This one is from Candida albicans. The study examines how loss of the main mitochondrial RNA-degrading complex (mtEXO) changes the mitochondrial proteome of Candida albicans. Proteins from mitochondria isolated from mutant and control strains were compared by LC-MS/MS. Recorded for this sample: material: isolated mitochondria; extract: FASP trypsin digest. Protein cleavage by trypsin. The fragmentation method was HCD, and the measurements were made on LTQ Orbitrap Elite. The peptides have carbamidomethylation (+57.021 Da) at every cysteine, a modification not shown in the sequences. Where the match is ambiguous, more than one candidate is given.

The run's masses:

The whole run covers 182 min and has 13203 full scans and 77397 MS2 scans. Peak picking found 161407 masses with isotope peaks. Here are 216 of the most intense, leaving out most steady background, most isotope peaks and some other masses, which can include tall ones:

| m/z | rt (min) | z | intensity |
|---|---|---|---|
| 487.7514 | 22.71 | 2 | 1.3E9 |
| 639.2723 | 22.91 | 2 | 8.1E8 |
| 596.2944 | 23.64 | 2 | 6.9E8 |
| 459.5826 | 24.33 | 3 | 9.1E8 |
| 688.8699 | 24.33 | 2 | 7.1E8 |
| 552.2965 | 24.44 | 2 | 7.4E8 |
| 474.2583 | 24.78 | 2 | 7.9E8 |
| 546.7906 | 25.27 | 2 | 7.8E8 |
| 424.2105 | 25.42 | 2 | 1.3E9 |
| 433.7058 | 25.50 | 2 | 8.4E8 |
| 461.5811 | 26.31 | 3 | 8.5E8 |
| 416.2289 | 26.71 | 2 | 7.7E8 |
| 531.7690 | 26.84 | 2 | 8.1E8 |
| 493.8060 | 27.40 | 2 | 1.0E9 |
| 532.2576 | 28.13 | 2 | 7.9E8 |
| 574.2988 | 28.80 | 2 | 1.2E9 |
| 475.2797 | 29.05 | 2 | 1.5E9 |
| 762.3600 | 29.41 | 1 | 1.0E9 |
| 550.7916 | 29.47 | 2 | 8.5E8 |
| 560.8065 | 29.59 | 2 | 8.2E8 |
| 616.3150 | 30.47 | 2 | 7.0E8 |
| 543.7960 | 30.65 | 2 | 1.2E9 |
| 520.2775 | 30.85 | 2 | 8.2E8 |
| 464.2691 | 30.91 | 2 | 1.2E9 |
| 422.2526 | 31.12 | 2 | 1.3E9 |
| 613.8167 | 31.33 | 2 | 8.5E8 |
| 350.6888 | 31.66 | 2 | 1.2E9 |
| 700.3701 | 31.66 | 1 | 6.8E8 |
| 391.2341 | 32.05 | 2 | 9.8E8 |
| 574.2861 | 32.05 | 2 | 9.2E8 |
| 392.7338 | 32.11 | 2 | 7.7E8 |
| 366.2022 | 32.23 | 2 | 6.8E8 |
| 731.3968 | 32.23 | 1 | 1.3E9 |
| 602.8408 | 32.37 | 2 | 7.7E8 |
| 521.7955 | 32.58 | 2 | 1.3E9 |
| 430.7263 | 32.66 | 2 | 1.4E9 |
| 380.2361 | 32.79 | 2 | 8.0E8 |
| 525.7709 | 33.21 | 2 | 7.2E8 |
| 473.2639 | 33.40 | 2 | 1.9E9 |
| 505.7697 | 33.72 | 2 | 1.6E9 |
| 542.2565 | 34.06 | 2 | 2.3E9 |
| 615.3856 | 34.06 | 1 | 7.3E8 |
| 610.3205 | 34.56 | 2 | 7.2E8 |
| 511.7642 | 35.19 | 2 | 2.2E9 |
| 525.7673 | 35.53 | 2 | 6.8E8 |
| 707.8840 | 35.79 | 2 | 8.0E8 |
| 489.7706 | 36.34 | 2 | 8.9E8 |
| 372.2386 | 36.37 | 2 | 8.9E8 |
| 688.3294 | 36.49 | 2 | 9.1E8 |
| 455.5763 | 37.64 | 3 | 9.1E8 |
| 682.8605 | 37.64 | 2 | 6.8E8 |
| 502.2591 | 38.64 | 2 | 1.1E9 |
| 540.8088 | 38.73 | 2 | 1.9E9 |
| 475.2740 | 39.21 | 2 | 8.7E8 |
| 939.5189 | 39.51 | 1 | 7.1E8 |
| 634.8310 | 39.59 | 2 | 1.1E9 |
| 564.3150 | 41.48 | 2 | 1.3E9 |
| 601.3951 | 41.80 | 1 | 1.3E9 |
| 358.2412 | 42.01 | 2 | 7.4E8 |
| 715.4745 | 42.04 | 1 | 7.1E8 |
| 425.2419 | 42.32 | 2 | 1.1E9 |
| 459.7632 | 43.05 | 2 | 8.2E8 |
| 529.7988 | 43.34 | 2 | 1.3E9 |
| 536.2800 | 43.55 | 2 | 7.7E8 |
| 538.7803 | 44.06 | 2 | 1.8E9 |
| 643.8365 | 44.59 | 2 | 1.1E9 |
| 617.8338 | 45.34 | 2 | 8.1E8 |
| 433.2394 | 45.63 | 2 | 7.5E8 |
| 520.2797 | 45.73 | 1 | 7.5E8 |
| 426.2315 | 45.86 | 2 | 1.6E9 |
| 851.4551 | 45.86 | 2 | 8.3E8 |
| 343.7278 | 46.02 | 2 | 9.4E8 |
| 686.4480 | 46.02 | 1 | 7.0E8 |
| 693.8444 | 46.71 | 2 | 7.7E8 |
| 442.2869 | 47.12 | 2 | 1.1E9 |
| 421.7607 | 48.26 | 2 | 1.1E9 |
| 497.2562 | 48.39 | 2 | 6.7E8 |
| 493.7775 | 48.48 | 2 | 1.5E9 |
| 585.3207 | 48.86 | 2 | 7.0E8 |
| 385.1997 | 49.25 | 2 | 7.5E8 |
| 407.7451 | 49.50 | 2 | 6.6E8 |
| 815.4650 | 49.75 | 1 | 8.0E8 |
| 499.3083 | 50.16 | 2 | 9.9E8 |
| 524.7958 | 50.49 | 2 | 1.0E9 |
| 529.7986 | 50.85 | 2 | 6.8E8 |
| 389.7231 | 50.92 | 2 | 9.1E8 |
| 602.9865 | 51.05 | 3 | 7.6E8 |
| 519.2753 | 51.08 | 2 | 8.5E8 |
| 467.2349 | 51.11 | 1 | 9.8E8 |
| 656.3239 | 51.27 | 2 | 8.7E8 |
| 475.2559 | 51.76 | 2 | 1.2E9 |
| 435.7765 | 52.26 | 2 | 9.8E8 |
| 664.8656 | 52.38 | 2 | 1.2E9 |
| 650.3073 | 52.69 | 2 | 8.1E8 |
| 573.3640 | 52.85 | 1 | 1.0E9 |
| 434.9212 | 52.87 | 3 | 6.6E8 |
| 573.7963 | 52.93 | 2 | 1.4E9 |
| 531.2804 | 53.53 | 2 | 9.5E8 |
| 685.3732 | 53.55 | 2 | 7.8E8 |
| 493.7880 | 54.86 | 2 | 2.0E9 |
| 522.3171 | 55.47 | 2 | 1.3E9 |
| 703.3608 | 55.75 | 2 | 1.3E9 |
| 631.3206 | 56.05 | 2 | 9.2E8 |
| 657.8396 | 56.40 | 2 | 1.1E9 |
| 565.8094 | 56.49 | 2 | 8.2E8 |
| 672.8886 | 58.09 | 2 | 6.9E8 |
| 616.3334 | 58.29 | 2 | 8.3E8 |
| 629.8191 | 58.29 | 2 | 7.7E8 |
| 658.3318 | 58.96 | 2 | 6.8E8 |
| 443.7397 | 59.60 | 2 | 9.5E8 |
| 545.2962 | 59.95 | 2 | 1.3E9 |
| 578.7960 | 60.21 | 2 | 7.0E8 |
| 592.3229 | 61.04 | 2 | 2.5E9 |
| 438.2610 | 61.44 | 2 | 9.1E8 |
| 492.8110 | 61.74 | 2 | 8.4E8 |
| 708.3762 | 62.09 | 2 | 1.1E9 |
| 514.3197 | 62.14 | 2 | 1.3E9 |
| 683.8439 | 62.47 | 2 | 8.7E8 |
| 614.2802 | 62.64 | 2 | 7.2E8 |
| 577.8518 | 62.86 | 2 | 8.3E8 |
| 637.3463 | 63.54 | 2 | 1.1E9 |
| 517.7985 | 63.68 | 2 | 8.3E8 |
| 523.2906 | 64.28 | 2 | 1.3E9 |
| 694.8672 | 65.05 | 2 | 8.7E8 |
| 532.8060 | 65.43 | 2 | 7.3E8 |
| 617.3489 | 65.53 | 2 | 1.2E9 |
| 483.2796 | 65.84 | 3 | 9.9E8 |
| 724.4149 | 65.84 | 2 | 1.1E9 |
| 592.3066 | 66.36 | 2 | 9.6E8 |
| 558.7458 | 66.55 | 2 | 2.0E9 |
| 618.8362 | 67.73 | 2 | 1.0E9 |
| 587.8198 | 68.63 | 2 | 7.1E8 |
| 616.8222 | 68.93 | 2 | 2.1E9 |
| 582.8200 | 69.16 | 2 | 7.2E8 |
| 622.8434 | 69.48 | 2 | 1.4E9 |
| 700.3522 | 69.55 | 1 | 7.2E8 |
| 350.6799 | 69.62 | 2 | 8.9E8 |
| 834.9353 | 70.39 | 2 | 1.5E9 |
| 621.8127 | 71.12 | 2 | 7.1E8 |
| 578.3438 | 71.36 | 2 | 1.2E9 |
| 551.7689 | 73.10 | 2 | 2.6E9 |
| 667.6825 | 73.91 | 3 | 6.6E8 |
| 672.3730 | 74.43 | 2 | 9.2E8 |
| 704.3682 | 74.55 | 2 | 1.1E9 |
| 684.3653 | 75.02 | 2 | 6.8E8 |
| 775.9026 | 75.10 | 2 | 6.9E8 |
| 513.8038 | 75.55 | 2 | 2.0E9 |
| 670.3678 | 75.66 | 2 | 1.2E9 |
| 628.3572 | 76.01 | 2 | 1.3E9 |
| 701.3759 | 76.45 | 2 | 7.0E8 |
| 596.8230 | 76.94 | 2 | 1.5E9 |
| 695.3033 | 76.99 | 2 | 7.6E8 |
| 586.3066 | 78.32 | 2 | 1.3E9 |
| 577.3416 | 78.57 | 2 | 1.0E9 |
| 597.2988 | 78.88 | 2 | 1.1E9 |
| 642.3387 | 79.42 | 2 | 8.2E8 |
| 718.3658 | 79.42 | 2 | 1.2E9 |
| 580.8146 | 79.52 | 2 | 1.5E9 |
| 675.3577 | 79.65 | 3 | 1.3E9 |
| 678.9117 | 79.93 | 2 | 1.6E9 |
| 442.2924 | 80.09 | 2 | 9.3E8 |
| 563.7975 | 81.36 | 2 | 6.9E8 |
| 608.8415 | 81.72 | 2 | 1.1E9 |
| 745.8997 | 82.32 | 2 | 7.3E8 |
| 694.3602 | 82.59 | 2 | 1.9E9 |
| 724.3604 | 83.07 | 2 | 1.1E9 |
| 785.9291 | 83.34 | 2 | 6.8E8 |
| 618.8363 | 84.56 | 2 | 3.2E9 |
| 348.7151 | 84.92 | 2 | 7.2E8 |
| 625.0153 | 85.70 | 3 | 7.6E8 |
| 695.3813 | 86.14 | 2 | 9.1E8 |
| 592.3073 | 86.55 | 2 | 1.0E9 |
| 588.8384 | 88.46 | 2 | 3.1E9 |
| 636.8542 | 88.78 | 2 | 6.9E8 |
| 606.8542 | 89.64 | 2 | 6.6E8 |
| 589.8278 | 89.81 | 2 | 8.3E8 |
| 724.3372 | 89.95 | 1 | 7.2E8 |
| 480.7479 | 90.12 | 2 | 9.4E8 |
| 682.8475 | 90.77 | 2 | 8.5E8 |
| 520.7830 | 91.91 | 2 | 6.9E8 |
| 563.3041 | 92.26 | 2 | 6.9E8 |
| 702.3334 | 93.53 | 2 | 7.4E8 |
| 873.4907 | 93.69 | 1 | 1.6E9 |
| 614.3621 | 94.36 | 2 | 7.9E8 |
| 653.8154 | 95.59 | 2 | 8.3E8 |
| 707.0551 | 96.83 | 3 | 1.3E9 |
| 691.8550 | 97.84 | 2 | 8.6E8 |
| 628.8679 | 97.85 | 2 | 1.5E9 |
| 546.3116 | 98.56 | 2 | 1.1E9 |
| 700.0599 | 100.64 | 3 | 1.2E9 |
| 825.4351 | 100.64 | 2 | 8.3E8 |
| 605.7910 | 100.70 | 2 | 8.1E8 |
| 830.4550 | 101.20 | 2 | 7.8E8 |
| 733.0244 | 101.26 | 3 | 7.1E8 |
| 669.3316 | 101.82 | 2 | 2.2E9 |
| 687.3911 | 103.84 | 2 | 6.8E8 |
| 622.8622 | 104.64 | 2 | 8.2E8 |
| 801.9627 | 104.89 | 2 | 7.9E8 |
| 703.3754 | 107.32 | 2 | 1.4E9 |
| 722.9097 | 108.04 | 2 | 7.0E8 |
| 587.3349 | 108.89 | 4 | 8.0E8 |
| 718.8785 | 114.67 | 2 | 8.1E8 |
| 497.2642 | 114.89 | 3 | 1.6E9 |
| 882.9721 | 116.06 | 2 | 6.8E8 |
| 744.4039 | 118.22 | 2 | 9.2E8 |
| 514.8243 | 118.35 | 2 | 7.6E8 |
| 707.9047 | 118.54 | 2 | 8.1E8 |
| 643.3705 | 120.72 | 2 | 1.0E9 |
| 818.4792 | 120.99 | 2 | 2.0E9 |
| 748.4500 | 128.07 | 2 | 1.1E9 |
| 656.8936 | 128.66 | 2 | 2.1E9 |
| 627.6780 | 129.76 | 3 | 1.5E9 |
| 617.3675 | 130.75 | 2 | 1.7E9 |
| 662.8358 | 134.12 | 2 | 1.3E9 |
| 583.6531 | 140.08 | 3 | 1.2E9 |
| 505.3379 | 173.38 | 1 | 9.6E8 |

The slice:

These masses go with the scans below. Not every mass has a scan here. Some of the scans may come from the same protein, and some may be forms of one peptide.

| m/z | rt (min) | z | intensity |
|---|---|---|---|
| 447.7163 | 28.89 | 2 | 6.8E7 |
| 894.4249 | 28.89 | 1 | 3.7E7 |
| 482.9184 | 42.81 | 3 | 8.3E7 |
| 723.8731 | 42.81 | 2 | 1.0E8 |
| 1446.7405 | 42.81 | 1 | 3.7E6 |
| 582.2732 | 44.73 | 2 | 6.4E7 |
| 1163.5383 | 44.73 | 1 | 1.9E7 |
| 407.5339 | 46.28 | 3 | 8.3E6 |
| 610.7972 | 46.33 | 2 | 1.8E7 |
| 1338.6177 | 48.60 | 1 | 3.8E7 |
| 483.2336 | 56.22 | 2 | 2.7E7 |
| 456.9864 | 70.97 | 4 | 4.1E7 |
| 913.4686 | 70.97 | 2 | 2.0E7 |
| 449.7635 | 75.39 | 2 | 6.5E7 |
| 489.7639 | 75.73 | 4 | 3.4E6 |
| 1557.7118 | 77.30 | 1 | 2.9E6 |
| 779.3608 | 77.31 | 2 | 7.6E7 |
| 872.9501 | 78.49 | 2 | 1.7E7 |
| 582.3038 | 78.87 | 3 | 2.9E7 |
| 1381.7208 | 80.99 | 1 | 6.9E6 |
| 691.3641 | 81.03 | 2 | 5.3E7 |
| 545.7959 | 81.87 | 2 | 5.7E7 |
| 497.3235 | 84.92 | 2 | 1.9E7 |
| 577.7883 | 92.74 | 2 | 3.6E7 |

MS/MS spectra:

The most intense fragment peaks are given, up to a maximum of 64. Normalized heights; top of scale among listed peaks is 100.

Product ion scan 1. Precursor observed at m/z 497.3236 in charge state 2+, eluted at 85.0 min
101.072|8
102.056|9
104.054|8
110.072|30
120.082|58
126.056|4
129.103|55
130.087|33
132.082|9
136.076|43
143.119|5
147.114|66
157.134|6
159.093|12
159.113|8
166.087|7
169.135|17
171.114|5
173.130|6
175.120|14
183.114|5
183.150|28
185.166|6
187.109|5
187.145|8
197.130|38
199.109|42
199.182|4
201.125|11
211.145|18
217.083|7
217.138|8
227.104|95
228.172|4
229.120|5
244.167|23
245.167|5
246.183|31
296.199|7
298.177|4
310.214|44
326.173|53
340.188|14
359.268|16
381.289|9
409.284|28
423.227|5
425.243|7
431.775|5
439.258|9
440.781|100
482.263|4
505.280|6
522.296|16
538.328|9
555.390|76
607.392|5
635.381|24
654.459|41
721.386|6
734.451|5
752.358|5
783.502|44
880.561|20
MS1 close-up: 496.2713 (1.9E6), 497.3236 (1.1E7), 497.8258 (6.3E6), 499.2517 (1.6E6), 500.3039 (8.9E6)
What each peak is:
147.114 y1 +K
246.183 y2 +V
359.268 y3 +I
555.390 y5 +PV
654.459 y6 +V
783.502 y7 +E
880.561 y8 +P
440.781 y8++
211.145 b2 +LP
340.188 b3 +E
439.258 b4 +V
635.381 b6 +PV
129.103 y1-H2O
130.087 y1-NH3
228.172 y2-H2O
431.775 y8-H2O++
183.150 a2
169.135 internal VP-CO
197.130 internal VP
199.109 internal PE-CO
201.125 internal EV-CO
227.104 internal PE
229.120 internal EV
296.199 internal VPV
310.214 internal PVI
326.173 internal PEV
409.284 internal VPVI
423.227 internal PEVP
425.243 internal EVPV
522.296 internal PEVPV
102.056 imm(E)
First choice: LPEVPVIVK
Match probability: 99%
Not ruled out: none
From: Large ribosomal subunit protein uL15 (RPL28, A0A1D8PSC5)

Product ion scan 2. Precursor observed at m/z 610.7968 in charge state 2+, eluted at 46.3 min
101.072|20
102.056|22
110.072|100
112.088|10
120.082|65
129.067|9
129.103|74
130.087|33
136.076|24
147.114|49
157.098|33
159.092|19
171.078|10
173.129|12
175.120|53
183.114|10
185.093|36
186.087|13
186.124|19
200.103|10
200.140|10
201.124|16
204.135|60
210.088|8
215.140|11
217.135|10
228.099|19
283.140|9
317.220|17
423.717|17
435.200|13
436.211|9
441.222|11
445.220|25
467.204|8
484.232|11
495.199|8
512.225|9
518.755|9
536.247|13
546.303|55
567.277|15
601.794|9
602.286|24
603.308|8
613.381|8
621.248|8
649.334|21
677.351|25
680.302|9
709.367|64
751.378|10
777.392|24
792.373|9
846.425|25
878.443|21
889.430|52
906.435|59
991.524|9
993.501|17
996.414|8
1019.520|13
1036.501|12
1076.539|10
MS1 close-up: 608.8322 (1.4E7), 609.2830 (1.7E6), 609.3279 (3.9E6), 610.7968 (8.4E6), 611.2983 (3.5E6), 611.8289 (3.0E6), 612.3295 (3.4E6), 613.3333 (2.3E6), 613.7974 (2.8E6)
What each peak is:
175.120 y1 +R
441.222 y3 +HE
677.351 y5 +HV
792.373 y6 +D
889.430 y7 +P
445.220 y7++
1036.501 y8 +F
518.755 y8++
567.277 y9++ +P
185.093 b2 +SP
436.211 y7-H2O++
157.098 a2
601.794 precursor-H2O++
602.286 precursor-NH3++
102.056 imm(E)
110.072 imm(H)
112.088 imm(R-NH3)
120.082 imm(F)
First choice: SPFPDHVHER
Match probability: 99%
Not ruled out: none
From: Small ribosomal subunit protein uS4m (CAALFM_CR04140WA, Q5A6Q6)

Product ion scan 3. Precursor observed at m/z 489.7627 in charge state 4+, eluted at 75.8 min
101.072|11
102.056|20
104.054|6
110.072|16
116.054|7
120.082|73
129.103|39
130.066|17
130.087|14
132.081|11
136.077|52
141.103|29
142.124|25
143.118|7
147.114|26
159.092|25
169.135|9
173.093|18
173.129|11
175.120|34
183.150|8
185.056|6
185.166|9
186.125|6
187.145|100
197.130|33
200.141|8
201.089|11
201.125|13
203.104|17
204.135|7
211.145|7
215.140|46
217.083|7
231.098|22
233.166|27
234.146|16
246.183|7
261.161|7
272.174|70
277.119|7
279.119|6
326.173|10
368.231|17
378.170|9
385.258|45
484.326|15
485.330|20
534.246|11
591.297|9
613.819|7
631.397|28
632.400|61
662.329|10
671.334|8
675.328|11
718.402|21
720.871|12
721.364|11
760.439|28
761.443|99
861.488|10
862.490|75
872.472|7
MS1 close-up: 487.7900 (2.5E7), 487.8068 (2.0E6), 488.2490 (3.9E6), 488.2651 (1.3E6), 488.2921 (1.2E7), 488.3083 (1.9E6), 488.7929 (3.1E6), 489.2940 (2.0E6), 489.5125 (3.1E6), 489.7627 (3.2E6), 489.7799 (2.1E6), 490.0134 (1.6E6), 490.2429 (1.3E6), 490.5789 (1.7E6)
What each peak is:
147.114 y1 +K
234.146 y2 +S
613.819 y10++
671.334 y11++ +D
720.871 y12++ +V
129.103 y1-H2O
130.087 y1-NH3
662.329 y11-H2O++
272.174 a2
102.056 imm(E)
136.077 imm(Y)
159.092 imm(W)
First choice: LWTLVDSEKKDEYLSK isolated at M+2
Match probability: 75%
Not ruled out: LTWLVDSEKKDEYLSK isolated at M+2 (prob. 5%)
Two adjacent residues could be the other way round.
From: Large ribosomal subunit protein uL15 (RPL28, A0A1D8PSC5), if the peptide is right

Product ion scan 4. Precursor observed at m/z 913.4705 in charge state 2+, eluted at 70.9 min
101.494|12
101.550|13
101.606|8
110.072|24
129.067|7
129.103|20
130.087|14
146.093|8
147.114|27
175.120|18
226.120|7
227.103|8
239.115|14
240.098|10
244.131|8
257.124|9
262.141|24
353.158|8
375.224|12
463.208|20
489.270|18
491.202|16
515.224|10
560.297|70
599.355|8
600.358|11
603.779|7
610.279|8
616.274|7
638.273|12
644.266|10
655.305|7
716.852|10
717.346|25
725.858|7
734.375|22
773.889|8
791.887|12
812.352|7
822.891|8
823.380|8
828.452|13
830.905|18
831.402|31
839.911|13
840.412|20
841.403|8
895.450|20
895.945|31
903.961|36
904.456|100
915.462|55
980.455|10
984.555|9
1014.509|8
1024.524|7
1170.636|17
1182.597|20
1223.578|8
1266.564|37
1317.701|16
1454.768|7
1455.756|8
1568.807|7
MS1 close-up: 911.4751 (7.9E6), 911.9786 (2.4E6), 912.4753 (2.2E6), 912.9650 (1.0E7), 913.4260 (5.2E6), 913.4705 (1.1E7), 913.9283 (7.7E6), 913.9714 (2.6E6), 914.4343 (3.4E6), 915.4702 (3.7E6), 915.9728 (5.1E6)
What each peak is:
147.114 y1 +K
262.141 y2 +D
375.224 y3 +L
489.270 y4 +N
828.452 y7 +PEI
984.555 y8 +R
1170.636 y9 +W
1317.701 y10 +F
1454.768 y11 +H
1568.807 y12 +N
257.124 b2 +QQ
655.305 b5 +NHF
1223.578 b9
725.858 b11++ +IN
839.911 b13++ +LD
129.103 y1-H2O
130.087 y1-NH3
244.131 y2-H2O
239.115 b2-H2O
240.098 b2-NH3
353.158 b3-H2O
491.202 b4-NH3
638.273 b5-NH3
980.455 b7-NH3
603.779 b9-NH3++
716.852 b11-H2O++
717.346 b11-NH3++
773.889 b12-NH3++
830.905 b13-H2O++
831.402 b13-NH3++
903.961 precursor-H2O++
904.456 precursor-NH3++
227.103 internal PE
110.072 imm(H)
840.412 b13++ 13C
First choice: QQNHFWRPEINLDK isolated at M+1
Match probability: 99%
Not ruled out: none
From: Large ribosomal subunit protein uL15 (RPL28, A0A1D8PSC5)

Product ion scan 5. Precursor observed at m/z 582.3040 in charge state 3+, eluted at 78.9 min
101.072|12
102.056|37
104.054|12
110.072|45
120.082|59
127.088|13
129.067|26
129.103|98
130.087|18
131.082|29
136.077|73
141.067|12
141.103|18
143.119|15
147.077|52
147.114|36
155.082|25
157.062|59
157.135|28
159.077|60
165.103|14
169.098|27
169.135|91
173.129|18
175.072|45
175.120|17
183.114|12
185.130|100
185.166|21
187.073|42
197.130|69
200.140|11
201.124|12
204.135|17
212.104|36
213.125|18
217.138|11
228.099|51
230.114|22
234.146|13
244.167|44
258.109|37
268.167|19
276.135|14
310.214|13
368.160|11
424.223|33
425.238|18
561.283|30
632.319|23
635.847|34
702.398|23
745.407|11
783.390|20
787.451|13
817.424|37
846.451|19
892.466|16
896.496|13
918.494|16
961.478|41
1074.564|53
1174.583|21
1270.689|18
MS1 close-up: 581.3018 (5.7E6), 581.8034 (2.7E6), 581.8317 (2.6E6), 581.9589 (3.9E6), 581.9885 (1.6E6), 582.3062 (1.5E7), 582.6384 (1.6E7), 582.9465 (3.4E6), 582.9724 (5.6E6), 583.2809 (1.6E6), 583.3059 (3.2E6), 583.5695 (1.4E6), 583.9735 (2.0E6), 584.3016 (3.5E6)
What each peak is:
147.114 y1 +K
204.135 y2 +G
424.223 y4 +GY
561.283 y5 +H
632.319 y6 +A
745.407 y7 +L
846.451 y8 +T
961.478 y9 +D
1074.564 y10 +I
1270.689 y12 +PV
635.847 y12++
175.072 b2 +SS
129.103 y1-H2O
130.087 y1-NH3
157.062 b2-H2O
228.099 b3-H2O
147.077 a2
212.104 internal ASA-H2O
230.114 internal ASA
268.167 internal APV
310.214 internal PVI
110.072 imm(H)
136.077 imm(Y)
First choice: SSASAAPVIDTLAHGYGK
Match probability: 99%
Not ruled out: none
From: Large ribosomal subunit protein uL15 (RPL28, A0A1D8PSC5)

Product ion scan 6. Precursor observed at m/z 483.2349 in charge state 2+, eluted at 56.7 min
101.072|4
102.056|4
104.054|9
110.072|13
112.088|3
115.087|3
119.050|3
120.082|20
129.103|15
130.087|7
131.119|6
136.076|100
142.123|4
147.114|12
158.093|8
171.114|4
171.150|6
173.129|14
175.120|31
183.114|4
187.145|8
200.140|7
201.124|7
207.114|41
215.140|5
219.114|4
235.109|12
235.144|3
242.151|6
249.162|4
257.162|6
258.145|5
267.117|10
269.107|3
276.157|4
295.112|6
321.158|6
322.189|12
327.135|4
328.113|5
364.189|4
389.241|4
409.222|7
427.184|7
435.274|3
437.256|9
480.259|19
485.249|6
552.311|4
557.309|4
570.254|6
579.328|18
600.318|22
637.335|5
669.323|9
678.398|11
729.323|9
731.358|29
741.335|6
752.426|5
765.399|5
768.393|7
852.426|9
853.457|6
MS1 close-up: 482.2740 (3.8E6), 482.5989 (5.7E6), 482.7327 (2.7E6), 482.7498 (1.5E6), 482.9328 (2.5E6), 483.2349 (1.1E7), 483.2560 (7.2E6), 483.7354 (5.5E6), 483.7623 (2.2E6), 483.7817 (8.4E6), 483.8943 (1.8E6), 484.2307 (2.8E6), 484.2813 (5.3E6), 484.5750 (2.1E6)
What each peak is:
175.120 y1 +R
437.256 y3 +YV
600.318 y4 +Y
731.358 y5 +M
235.109 b2 +AY
158.093 y1-NH3
257.162 y2-NH3
207.114 a2
267.117 internal YM-CO
295.112 internal YM
327.135 internal YY
104.054 imm(M)
112.088 imm(R-NH3)
136.076 imm(Y)
First choice: AYMYYVR
Match probability: 98%
Not ruled out: none
From: Small ribosomal subunit protein uS4m (CAALFM_CR04140WA, Q5A6Q6)
Likely interfering peptide: KNPDDVVVVAAYR (3+, m/z 482.60): y3 409.222, y4 480.259, b5 570.254, y5 579.328, b6 669.323, y6 678.398, b7 768.393

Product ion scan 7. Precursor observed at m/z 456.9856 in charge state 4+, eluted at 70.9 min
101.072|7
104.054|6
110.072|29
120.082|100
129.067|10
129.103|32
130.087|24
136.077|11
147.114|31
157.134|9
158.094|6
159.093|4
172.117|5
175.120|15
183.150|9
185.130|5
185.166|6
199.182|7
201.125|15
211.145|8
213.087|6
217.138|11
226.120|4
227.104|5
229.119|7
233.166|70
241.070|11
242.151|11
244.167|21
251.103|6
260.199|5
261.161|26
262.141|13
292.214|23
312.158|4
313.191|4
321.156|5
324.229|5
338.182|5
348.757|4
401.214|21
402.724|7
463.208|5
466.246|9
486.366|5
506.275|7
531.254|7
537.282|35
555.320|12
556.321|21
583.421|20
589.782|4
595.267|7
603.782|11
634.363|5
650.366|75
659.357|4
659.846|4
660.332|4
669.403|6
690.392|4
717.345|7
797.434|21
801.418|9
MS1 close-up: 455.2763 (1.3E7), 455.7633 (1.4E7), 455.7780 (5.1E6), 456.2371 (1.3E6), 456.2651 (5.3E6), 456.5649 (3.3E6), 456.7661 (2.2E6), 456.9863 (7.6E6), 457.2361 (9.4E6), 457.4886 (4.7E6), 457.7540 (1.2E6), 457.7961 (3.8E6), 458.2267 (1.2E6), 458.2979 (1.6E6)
What each peak is:
147.114 y1 +K
262.141 y2 +D
659.357 y10++
129.103 y1-H2O
130.087 y1-NH3
603.782 b9-NH3++
717.345 b11-NH3++
101.072 a1
110.072 imm(H)
120.082 imm(F)
159.093 imm(W)
First choice: QQNHFWRPEINLDK
Match probability: 60%
Not ruled out: none
From: Large ribosomal subunit protein uL15 (RPL28, A0A1D8PSC5), if the peptide is right

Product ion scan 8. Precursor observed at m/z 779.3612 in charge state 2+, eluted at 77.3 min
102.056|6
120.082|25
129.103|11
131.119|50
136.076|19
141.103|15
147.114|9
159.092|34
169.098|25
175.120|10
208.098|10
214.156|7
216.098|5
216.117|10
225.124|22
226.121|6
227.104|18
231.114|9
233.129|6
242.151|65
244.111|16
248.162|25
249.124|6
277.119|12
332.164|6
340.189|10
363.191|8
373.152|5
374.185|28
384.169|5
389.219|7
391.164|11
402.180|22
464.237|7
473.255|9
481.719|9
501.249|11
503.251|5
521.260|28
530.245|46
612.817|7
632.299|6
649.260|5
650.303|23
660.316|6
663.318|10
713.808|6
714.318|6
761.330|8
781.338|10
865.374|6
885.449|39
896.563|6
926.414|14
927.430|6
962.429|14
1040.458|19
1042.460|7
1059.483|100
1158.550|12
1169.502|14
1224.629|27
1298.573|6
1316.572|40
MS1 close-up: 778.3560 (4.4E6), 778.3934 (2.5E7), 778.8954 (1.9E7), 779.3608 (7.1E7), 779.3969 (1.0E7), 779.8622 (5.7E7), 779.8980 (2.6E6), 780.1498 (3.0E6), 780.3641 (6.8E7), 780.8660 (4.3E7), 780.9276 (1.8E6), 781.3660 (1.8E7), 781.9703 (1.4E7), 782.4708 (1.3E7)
What each peak is:
147.114 y1 +K
248.162 y2 +T
363.191 y3 +D
464.237 y4 +T
521.260 y5 +G
650.303 y6 +E
926.414 y8 +FE
1040.458 y9 +N
1169.502 y10 +E
1316.572 y11 +F
242.151 b2 +IQ
389.219 b3 +F
129.103 y1-H2O
503.251 y5-H2O
761.330 y7-H2O
713.808 y12-H2O++
225.124 b2-NH3
214.156 a2
373.152 internal FEN-H2O
391.164 internal FEN
102.056 imm(E)
120.082 imm(F)
First choice: IQFENFEEGTDTK
Match probability: 99%
Not ruled out: none
From: Small ribosomal subunit protein uS4m (CAALFM_CR04140WA, Q5A6Q6)

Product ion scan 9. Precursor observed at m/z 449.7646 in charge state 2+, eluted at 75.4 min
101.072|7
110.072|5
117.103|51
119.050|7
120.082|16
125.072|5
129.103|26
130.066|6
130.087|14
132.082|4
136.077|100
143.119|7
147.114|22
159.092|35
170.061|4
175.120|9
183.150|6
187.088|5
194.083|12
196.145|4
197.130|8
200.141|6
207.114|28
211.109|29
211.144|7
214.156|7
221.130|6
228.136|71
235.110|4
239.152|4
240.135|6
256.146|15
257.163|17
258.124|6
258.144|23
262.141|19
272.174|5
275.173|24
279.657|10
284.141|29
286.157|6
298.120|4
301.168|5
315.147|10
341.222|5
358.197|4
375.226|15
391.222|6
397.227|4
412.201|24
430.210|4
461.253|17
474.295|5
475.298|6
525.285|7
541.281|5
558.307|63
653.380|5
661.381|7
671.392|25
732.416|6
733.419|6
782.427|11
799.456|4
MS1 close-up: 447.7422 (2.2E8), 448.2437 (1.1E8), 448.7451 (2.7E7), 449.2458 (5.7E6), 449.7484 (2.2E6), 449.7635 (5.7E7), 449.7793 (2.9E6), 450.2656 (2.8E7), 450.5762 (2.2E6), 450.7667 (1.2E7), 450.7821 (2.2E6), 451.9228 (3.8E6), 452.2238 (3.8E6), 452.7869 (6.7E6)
What each peak is:
147.114 y1 +K
275.173 y2 +Q
461.253 y3 +W
558.307 y4 +P
279.657 y4++
671.392 y5 +L
799.456 y6 +Q
228.136 b2 +VQ
341.222 b3 +L
129.103 y1-H2O
130.087 y1-NH3
257.163 y2-H2O
258.144 y2-NH3
541.281 y4-NH3
782.427 y6-NH3
211.109 b2-NH3
200.141 a2
397.227 internal LPW
412.201 internal PWQ
525.285 internal QLPW
101.072 imm(Q)
159.092 imm(W)
First choice: VQLPWQK
Match probability: 99%
Not ruled out: none
From: Small ribosomal subunit protein uS4m (CAALFM_CR04140WA, Q5A6Q6)

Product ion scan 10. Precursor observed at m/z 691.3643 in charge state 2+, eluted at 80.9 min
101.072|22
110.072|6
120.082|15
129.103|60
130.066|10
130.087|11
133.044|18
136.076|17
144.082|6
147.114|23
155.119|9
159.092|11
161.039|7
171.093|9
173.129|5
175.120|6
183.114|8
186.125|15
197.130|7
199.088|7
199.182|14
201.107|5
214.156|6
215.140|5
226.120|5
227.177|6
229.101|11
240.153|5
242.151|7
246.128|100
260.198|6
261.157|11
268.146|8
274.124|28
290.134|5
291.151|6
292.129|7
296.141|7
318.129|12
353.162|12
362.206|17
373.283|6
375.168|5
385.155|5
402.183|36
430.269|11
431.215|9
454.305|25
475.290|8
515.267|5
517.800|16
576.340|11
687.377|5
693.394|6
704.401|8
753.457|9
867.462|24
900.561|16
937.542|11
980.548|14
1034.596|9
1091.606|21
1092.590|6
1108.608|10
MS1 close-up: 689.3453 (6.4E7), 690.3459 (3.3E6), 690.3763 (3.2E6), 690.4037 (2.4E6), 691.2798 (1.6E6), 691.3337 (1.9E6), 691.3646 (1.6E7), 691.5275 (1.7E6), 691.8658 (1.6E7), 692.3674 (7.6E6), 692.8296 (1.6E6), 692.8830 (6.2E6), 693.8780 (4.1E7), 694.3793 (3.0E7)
What each peak is:
147.114 y1 +K
261.157 y2 +N
362.206 y3 +T
475.290 y4 +L
576.340 y5 +T
704.401 y6 +Q
867.462 y7 +Y
980.548 y8 +I
1108.608 y9 +Q
274.124 b2 +CL
402.183 b3 +Q
515.267 b4 +I
129.103 y1-H2O
130.087 y1-NH3
687.377 y6-NH3
385.155 b3-NH3
133.044 a1
246.128 a2
197.130 internal TL-H2O
214.156 internal LQ-CO
215.140 internal TL
242.151 internal LQ
292.129 internal YQ
101.072 imm(Q)
136.076 imm(Y)
First choice: CLQIYQTLTNK
Match probability: 99%
Not ruled out: none
From: Small ribosomal subunit protein uS4m (CAALFM_CR04140WA, Q5A6Q6)

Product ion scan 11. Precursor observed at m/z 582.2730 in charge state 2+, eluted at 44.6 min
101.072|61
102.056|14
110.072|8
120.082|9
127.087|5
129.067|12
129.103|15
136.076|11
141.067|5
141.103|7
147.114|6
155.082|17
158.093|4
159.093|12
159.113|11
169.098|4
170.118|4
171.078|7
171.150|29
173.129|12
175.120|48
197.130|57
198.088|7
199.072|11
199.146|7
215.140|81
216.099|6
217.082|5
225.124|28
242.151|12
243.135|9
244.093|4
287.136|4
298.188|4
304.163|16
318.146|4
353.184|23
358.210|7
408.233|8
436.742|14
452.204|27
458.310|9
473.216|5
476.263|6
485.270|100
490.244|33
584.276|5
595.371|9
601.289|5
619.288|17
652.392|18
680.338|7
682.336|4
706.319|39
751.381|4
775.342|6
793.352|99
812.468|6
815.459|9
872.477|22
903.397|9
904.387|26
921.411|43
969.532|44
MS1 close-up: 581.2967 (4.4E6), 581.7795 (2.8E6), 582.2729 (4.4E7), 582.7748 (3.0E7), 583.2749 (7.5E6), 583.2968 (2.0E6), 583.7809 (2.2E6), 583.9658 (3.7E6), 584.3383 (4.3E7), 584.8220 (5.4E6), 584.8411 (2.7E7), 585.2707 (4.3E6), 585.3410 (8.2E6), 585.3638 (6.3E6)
What each peak is:
175.120 y1 +R
304.163 y2 +E
490.244 y3 +W
619.288 y4 +E
706.319 y5 +S
793.352 y6 +S
921.411 y7 +Q
243.135 b2 +EL
158.093 y1-NH3
287.136 y2-NH3
473.216 y3-NH3
775.342 y6-H2O
903.397 y7-H2O
904.387 y7-NH3
452.204 y7-H2O++
225.124 b2-H2O
353.184 b3-H2O
102.056 a1
215.140 a2
198.088 internal QS-H2O
199.072 internal SE-H2O
216.099 internal QS
217.082 internal SE
242.151 internal LQ
101.072 imm(Q)
159.093 imm(W)
First choice: ELQSSEWER
Match probability: 99%
Not ruled out: none
From: Small ribosomal subunit protein uS4m (CAALFM_CR04140WA, Q5A6Q6)

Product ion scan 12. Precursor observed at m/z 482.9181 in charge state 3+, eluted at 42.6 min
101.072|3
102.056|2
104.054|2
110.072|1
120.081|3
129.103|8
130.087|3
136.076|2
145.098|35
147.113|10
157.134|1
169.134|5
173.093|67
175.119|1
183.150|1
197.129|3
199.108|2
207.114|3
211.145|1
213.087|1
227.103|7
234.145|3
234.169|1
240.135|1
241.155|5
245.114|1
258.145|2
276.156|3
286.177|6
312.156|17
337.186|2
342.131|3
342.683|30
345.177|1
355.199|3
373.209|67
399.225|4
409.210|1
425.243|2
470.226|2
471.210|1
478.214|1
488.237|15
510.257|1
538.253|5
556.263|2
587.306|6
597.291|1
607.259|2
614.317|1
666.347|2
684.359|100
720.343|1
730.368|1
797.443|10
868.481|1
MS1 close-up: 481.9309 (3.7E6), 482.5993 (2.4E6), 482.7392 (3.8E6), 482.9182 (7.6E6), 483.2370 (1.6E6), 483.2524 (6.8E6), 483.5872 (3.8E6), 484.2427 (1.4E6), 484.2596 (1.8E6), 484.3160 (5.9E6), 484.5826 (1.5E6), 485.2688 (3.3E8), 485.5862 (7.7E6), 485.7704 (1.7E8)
What each peak is:
147.113 y1 +K
234.145 y2 +S
478.214 y4 +DE
607.259 y5 +E
720.343 y6 +L
614.317 b5
129.103 y1-H2O
130.087 y1-NH3
345.177 y3-H2O
173.093 y3-H2O++
597.291 b5-NH3
355.199 b6-H2O++
102.056 imm(E)
First choice: LNKEEILEDESK
Match probability: 99%
Not ruled out: none
From: Small ribosomal subunit protein uS4m (CAALFM_CR04140WA, Q5A6Q6)

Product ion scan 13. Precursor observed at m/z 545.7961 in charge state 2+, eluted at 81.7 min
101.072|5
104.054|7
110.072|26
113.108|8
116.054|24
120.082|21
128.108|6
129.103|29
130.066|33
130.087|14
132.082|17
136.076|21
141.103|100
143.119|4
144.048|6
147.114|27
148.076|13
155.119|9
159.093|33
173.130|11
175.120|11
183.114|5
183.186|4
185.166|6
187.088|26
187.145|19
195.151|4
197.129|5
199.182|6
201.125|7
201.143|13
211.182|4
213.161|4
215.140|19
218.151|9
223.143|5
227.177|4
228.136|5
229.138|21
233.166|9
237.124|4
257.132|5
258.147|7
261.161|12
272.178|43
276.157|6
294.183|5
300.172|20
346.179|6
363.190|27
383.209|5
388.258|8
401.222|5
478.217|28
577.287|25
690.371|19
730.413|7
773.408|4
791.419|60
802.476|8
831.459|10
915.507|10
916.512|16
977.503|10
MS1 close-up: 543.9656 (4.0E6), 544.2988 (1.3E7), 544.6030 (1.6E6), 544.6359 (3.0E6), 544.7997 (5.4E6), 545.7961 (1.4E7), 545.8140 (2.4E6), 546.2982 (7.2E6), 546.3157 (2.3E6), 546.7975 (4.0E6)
What each peak is:
147.114 y1 +K
276.157 y2 +E
363.190 y3 +S
478.217 y4 +D
577.287 y5 +V
690.371 y6 +L
791.419 y7 +T
977.503 y8 +W
300.172 b2 +LW
401.222 b3 +T
129.103 y1-H2O
130.087 y1-NH3
258.147 y2-H2O
773.408 y7-H2O
383.209 b3-H2O
272.178 a2
159.093 imm(W)
First choice: LWTLVDSEK
Match probability: 99%
Not ruled out: none
From: Large ribosomal subunit protein uL15 (RPL28, A0A1D8PSC5)

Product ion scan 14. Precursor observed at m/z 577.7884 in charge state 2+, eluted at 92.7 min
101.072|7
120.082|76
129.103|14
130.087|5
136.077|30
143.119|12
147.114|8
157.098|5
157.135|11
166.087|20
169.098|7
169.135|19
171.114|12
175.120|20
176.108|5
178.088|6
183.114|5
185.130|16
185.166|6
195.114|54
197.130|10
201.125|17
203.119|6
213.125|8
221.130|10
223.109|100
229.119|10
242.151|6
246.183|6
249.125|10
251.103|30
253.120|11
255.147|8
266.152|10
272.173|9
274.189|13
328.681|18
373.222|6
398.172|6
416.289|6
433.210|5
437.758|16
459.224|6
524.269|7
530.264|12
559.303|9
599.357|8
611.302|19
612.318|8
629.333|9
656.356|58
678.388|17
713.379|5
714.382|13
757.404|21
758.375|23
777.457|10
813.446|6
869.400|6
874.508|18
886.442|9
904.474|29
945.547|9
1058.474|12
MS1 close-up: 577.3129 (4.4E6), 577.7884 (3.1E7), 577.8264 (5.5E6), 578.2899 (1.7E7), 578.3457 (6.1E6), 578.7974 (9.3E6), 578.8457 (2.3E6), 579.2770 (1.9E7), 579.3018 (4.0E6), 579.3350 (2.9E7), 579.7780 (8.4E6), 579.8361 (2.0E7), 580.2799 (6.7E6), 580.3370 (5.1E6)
What each peak is:
175.120 y1 +R
272.173 y2 +P
373.222 y3 +T
559.303 y4 +W
656.356 y5 +P
328.681 y5++
757.404 y6 +T
904.474 y7 +F
251.103 b2 +SY
398.172 b3 +F
255.147 y2-NH3
223.109 a2
221.130 internal FT-CO
249.125 internal FT
120.082 imm(F)
136.077 imm(Y)
First choice: SYFTPWTPR
Match probability: 99%
Not ruled out: none
From: Small ribosomal subunit protein uS4m (CAALFM_CR04140WA, Q5A6Q6)

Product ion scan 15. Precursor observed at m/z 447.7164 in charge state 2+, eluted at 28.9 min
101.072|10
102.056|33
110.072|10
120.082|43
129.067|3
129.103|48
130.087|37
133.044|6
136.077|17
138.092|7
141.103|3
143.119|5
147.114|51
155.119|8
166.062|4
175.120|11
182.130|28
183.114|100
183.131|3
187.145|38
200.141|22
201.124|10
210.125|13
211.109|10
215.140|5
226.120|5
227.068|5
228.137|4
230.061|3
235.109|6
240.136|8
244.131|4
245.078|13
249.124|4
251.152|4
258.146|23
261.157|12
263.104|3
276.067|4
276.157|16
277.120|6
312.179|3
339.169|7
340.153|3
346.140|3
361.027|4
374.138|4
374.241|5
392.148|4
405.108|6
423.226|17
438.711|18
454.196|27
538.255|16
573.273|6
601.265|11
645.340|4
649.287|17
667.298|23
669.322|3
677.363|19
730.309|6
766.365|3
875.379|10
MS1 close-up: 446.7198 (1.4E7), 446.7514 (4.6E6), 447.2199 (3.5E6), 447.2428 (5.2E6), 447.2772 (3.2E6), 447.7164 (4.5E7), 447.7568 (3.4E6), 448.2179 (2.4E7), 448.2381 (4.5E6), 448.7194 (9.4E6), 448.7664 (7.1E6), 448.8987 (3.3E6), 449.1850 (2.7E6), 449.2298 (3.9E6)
What each peak is:
147.114 y1 +K
276.157 y2 +E
423.226 y3 +F
538.255 y4 +D
667.298 y5 +E
766.365 y6 +V
228.137 b2 +QV
129.103 y1-H2O
130.087 y1-NH3
258.146 y2-H2O
649.287 y5-H2O
210.125 b2-H2O
211.109 b2-NH3
339.169 b3-H2O
340.153 b3-NH3
454.196 b4-H2O
601.265 b5-H2O
730.309 b6-H2O
101.072 a1
200.141 a2
438.711 precursor-H2O++
227.068 internal ED-H2O
235.109 internal DF-CO
245.078 internal ED
249.124 internal FE-CO
263.104 internal DF
277.120 internal FE
374.138 internal EDF-H2O
392.148 internal EDF
102.056 imm(E)
120.082 imm(F)
First choice: QVEDFEK
Match probability: 99%
Not ruled out: none
From: Small ribosomal subunit protein uS4m (CAALFM_CR04140WA, Q5A6Q6)

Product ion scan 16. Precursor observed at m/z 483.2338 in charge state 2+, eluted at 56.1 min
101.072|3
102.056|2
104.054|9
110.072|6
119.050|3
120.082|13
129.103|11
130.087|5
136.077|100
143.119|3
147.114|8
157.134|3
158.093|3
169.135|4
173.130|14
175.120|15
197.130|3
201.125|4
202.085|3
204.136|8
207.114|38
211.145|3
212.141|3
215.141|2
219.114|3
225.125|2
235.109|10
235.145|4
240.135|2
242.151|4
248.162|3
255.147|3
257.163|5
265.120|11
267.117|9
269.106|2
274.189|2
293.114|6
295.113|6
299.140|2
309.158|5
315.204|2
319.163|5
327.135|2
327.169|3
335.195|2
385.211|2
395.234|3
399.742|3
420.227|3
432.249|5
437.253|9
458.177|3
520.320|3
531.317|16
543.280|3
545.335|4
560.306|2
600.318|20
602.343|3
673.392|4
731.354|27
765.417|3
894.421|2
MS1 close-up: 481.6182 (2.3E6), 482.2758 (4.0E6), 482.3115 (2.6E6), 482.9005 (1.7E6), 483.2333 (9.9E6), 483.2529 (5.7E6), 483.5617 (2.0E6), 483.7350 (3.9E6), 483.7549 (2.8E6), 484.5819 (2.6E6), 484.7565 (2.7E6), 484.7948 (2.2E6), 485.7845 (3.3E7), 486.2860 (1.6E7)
Same precursor as scan 6. The peaks in common include that scan's b2, y1, y3, y4 and y5.
What each peak is:
175.120 y1 +R
274.189 y2 +V
437.253 y3 +Y
600.318 y4 +Y
731.354 y5 +M
894.421 y6 +Y
235.109 b2 +AY
158.093 y1-NH3
257.163 y2-NH3
420.227 y3-NH3
207.114 a2
267.117 internal YM-CO
295.113 internal YM
299.140 internal YY-CO
327.135 internal YY
458.177 internal YMY
104.054 imm(M)
136.077 imm(Y)
First choice: AYMYYVR
Match probability: 99%
Not ruled out: none
From: Small ribosomal subunit protein uS4m (CAALFM_CR04140WA, Q5A6Q6)
Likely interfering peptide: YEIQLDGK (2+, m/z 483.25): y1 147.114, y2 204.136, b2 293.114, y3 319.163, y4 432.249, y5 560.306, y6 673.392

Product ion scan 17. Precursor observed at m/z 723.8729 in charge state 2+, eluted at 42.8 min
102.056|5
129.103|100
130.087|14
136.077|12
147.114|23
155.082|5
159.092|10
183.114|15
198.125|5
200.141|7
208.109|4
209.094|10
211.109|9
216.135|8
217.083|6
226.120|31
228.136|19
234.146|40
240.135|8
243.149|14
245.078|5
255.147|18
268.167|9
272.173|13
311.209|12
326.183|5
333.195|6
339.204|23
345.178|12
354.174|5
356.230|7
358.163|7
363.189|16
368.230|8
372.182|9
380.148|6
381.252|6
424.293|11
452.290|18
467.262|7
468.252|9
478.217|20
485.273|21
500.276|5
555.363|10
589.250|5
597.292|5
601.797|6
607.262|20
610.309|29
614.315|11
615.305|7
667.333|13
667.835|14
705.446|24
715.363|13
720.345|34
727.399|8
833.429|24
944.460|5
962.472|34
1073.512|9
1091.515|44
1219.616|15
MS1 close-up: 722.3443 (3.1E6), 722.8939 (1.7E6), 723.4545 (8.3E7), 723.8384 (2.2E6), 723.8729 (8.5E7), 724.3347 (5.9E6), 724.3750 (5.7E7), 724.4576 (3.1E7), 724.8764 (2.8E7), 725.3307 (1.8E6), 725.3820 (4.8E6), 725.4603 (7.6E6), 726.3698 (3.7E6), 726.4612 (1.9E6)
The same neutral mass as scan 12, in a different charge state and at about the same time. The peaks in common include that scan's b5, y1, y2, y4, y5 and y6.
What each peak is:
147.114 y1 +K
234.146 y2 +S
363.189 y3 +E
478.217 y4 +D
607.262 y5 +E
720.345 y6 +L
833.429 y7 +I
962.472 y8 +E
1091.515 y9 +E
1219.616 y10 +K
610.309 y10++
667.333 y11++ +N
228.136 b2 +LN
356.230 b3 +K
485.273 b4 +E
614.315 b5 +E
727.399 b6 +I
129.103 y1-H2O
130.087 y1-NH3
216.135 y2-H2O
345.178 y3-H2O
589.250 y5-H2O
944.460 y8-H2O
1073.512 y9-H2O
601.797 y10-NH3++
211.109 b2-NH3
339.204 b3-NH3
467.262 b4-H2O
468.252 b4-NH3
597.292 b5-NH3
200.141 a2
715.363 precursor-NH3++
217.083 internal ES
243.149 internal NK
245.078 internal ED
358.163 internal LED
500.276 internal KEEI
102.056 imm(E)
667.835 y11++ 13C
First choice: LNKEEILEDESK
Match probability: 99%
Not ruled out: none
From: Small ribosomal subunit protein uS4m (CAALFM_CR04140WA, Q5A6Q6)

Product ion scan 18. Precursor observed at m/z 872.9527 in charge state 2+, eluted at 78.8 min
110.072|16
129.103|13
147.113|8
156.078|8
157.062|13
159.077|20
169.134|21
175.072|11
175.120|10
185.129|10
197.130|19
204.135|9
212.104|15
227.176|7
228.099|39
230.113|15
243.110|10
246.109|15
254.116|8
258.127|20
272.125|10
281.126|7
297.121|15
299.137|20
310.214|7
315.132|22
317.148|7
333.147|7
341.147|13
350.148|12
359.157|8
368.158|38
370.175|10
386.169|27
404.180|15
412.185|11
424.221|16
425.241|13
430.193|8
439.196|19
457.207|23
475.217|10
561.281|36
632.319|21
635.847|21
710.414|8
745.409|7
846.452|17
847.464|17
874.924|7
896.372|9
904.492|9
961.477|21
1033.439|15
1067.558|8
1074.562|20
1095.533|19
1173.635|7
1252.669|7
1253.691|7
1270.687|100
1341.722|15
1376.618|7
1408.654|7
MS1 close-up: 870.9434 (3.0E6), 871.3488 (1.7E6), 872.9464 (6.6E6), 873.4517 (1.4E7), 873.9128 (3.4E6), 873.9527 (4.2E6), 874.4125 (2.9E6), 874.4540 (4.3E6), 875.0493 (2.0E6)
Same neutral mass as scan 5, at another charge and at about the same time. Shared peaks include that scan's y5, y6, y7, y8, y9, y10, y12 and y12++.
What each peak is:
147.113 y1 +K
204.135 y2 +G
424.221 y4 +GY
561.281 y5 +H
632.319 y6 +A
745.409 y7 +L
846.452 y8 +T
961.477 y9 +D
1074.562 y10 +I
1173.635 y11 +V
1270.687 y12 +P
635.847 y12++
1341.722 y13 +A
175.072 b2 +SS
246.109 b3 +A
404.180 b5 +SA
475.217 b6 +A
129.103 y1-H2O
1252.669 y12-H2O
157.062 b2-H2O
228.099 b3-H2O
315.132 b4-H2O
386.169 b5-H2O
457.207 b6-H2O
159.077 internal SA
169.134 internal PV-CO
185.129 internal LA
197.130 internal PV
212.104 internal ASA-H2O
230.113 internal ASA
310.214 internal PVI
317.148 internal SASA
425.241 internal PVID
110.072 imm(H)
First choice: SSASAAPVIDTLAHGYGK
Match probability: 99%
Not ruled out: none
From: Large ribosomal subunit protein uL15 (RPL28, A0A1D8PSC5)

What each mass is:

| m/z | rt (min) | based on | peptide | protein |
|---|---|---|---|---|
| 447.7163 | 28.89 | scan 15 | QVEDFEK | Small ribosomal subunit protein uS4m (Q5A6Q6) |
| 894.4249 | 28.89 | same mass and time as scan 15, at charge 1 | QVEDFEK | Small ribosomal subunit protein uS4m (Q5A6Q6) |
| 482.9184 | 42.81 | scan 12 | LNKEEILEDESK | Small ribosomal subunit protein uS4m (Q5A6Q6) |
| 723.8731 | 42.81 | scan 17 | LNKEEILEDESK | Small ribosomal subunit protein uS4m (Q5A6Q6) |
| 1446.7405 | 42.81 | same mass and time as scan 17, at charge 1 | LNKEEILEDESK | Small ribosomal subunit protein uS4m (Q5A6Q6) |
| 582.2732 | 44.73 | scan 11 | ELQSSEWER | Small ribosomal subunit protein uS4m (Q5A6Q6) |
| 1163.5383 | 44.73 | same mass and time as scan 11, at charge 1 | ELQSSEWER | Small ribosomal subunit protein uS4m (Q5A6Q6) |
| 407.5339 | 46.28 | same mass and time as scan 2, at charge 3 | SPFPDHVHER | Small ribosomal subunit protein uS4m (Q5A6Q6) |
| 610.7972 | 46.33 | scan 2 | SPFPDHVHER | Small ribosomal subunit protein uS4m (Q5A6Q6) |
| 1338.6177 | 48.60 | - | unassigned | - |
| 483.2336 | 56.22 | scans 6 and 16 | AYMYYVR | Small ribosomal subunit protein uS4m (Q5A6Q6) |
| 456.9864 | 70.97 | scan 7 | QQNHFWRPEINLDK (uncertain) | RPL28, if the peptide is right |
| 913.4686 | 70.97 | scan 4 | QQNHFWRPEINLDK isolated at M+1 | RPL28 |
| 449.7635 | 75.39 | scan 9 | VQLPWQK | Small ribosomal subunit protein uS4m (Q5A6Q6) |
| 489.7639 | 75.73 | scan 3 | LWTLVDSEKKDEYLSK isolated at M+2 (uncertain) | RPL28, if the peptide is right |
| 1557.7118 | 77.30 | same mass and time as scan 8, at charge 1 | IQFENFEEGTDTK | Small ribosomal subunit protein uS4m (Q5A6Q6) |
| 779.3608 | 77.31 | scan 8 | IQFENFEEGTDTK | Small ribosomal subunit protein uS4m (Q5A6Q6) |
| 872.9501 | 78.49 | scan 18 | SSASAAPVIDTLAHGYGK | RPL28 |
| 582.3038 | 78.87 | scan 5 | SSASAAPVIDTLAHGYGK | RPL28 |
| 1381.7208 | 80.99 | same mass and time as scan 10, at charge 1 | CLQIYQTLTNK | Small ribosomal subunit protein uS4m (Q5A6Q6) |
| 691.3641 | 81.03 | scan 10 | CLQIYQTLTNK | Small ribosomal subunit protein uS4m (Q5A6Q6) |
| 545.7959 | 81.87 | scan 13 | LWTLVDSEK | RPL28 |
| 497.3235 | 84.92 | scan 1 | LPEVPVIVK | RPL28 |
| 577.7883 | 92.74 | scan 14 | SYFTPWTPR | Small ribosomal subunit protein uS4m (Q5A6Q6) |

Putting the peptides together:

- Scans 1, 4, 5, 13 and 18: 4 peptides of Large ribosomal subunit protein uL15 (RPL28, A0A1D8PSC5). These scans cover residues 64-86, 94-111 and 118-126 of its 149 residues. Scans 3 and 7 may belong here too.
- Scans 2, 6, 8, 9, 10, 11, 12, 14, 15, 16 and 17: 9 peptides of Small ribosomal subunit protein uS4m (CAALFM_CR04140WA, Q5A6Q6). These scans cover residues 213-219, 274-284, 324-332, 335-347, 363-374, 377-383, 394-402 and 441-457 of its 461 residues.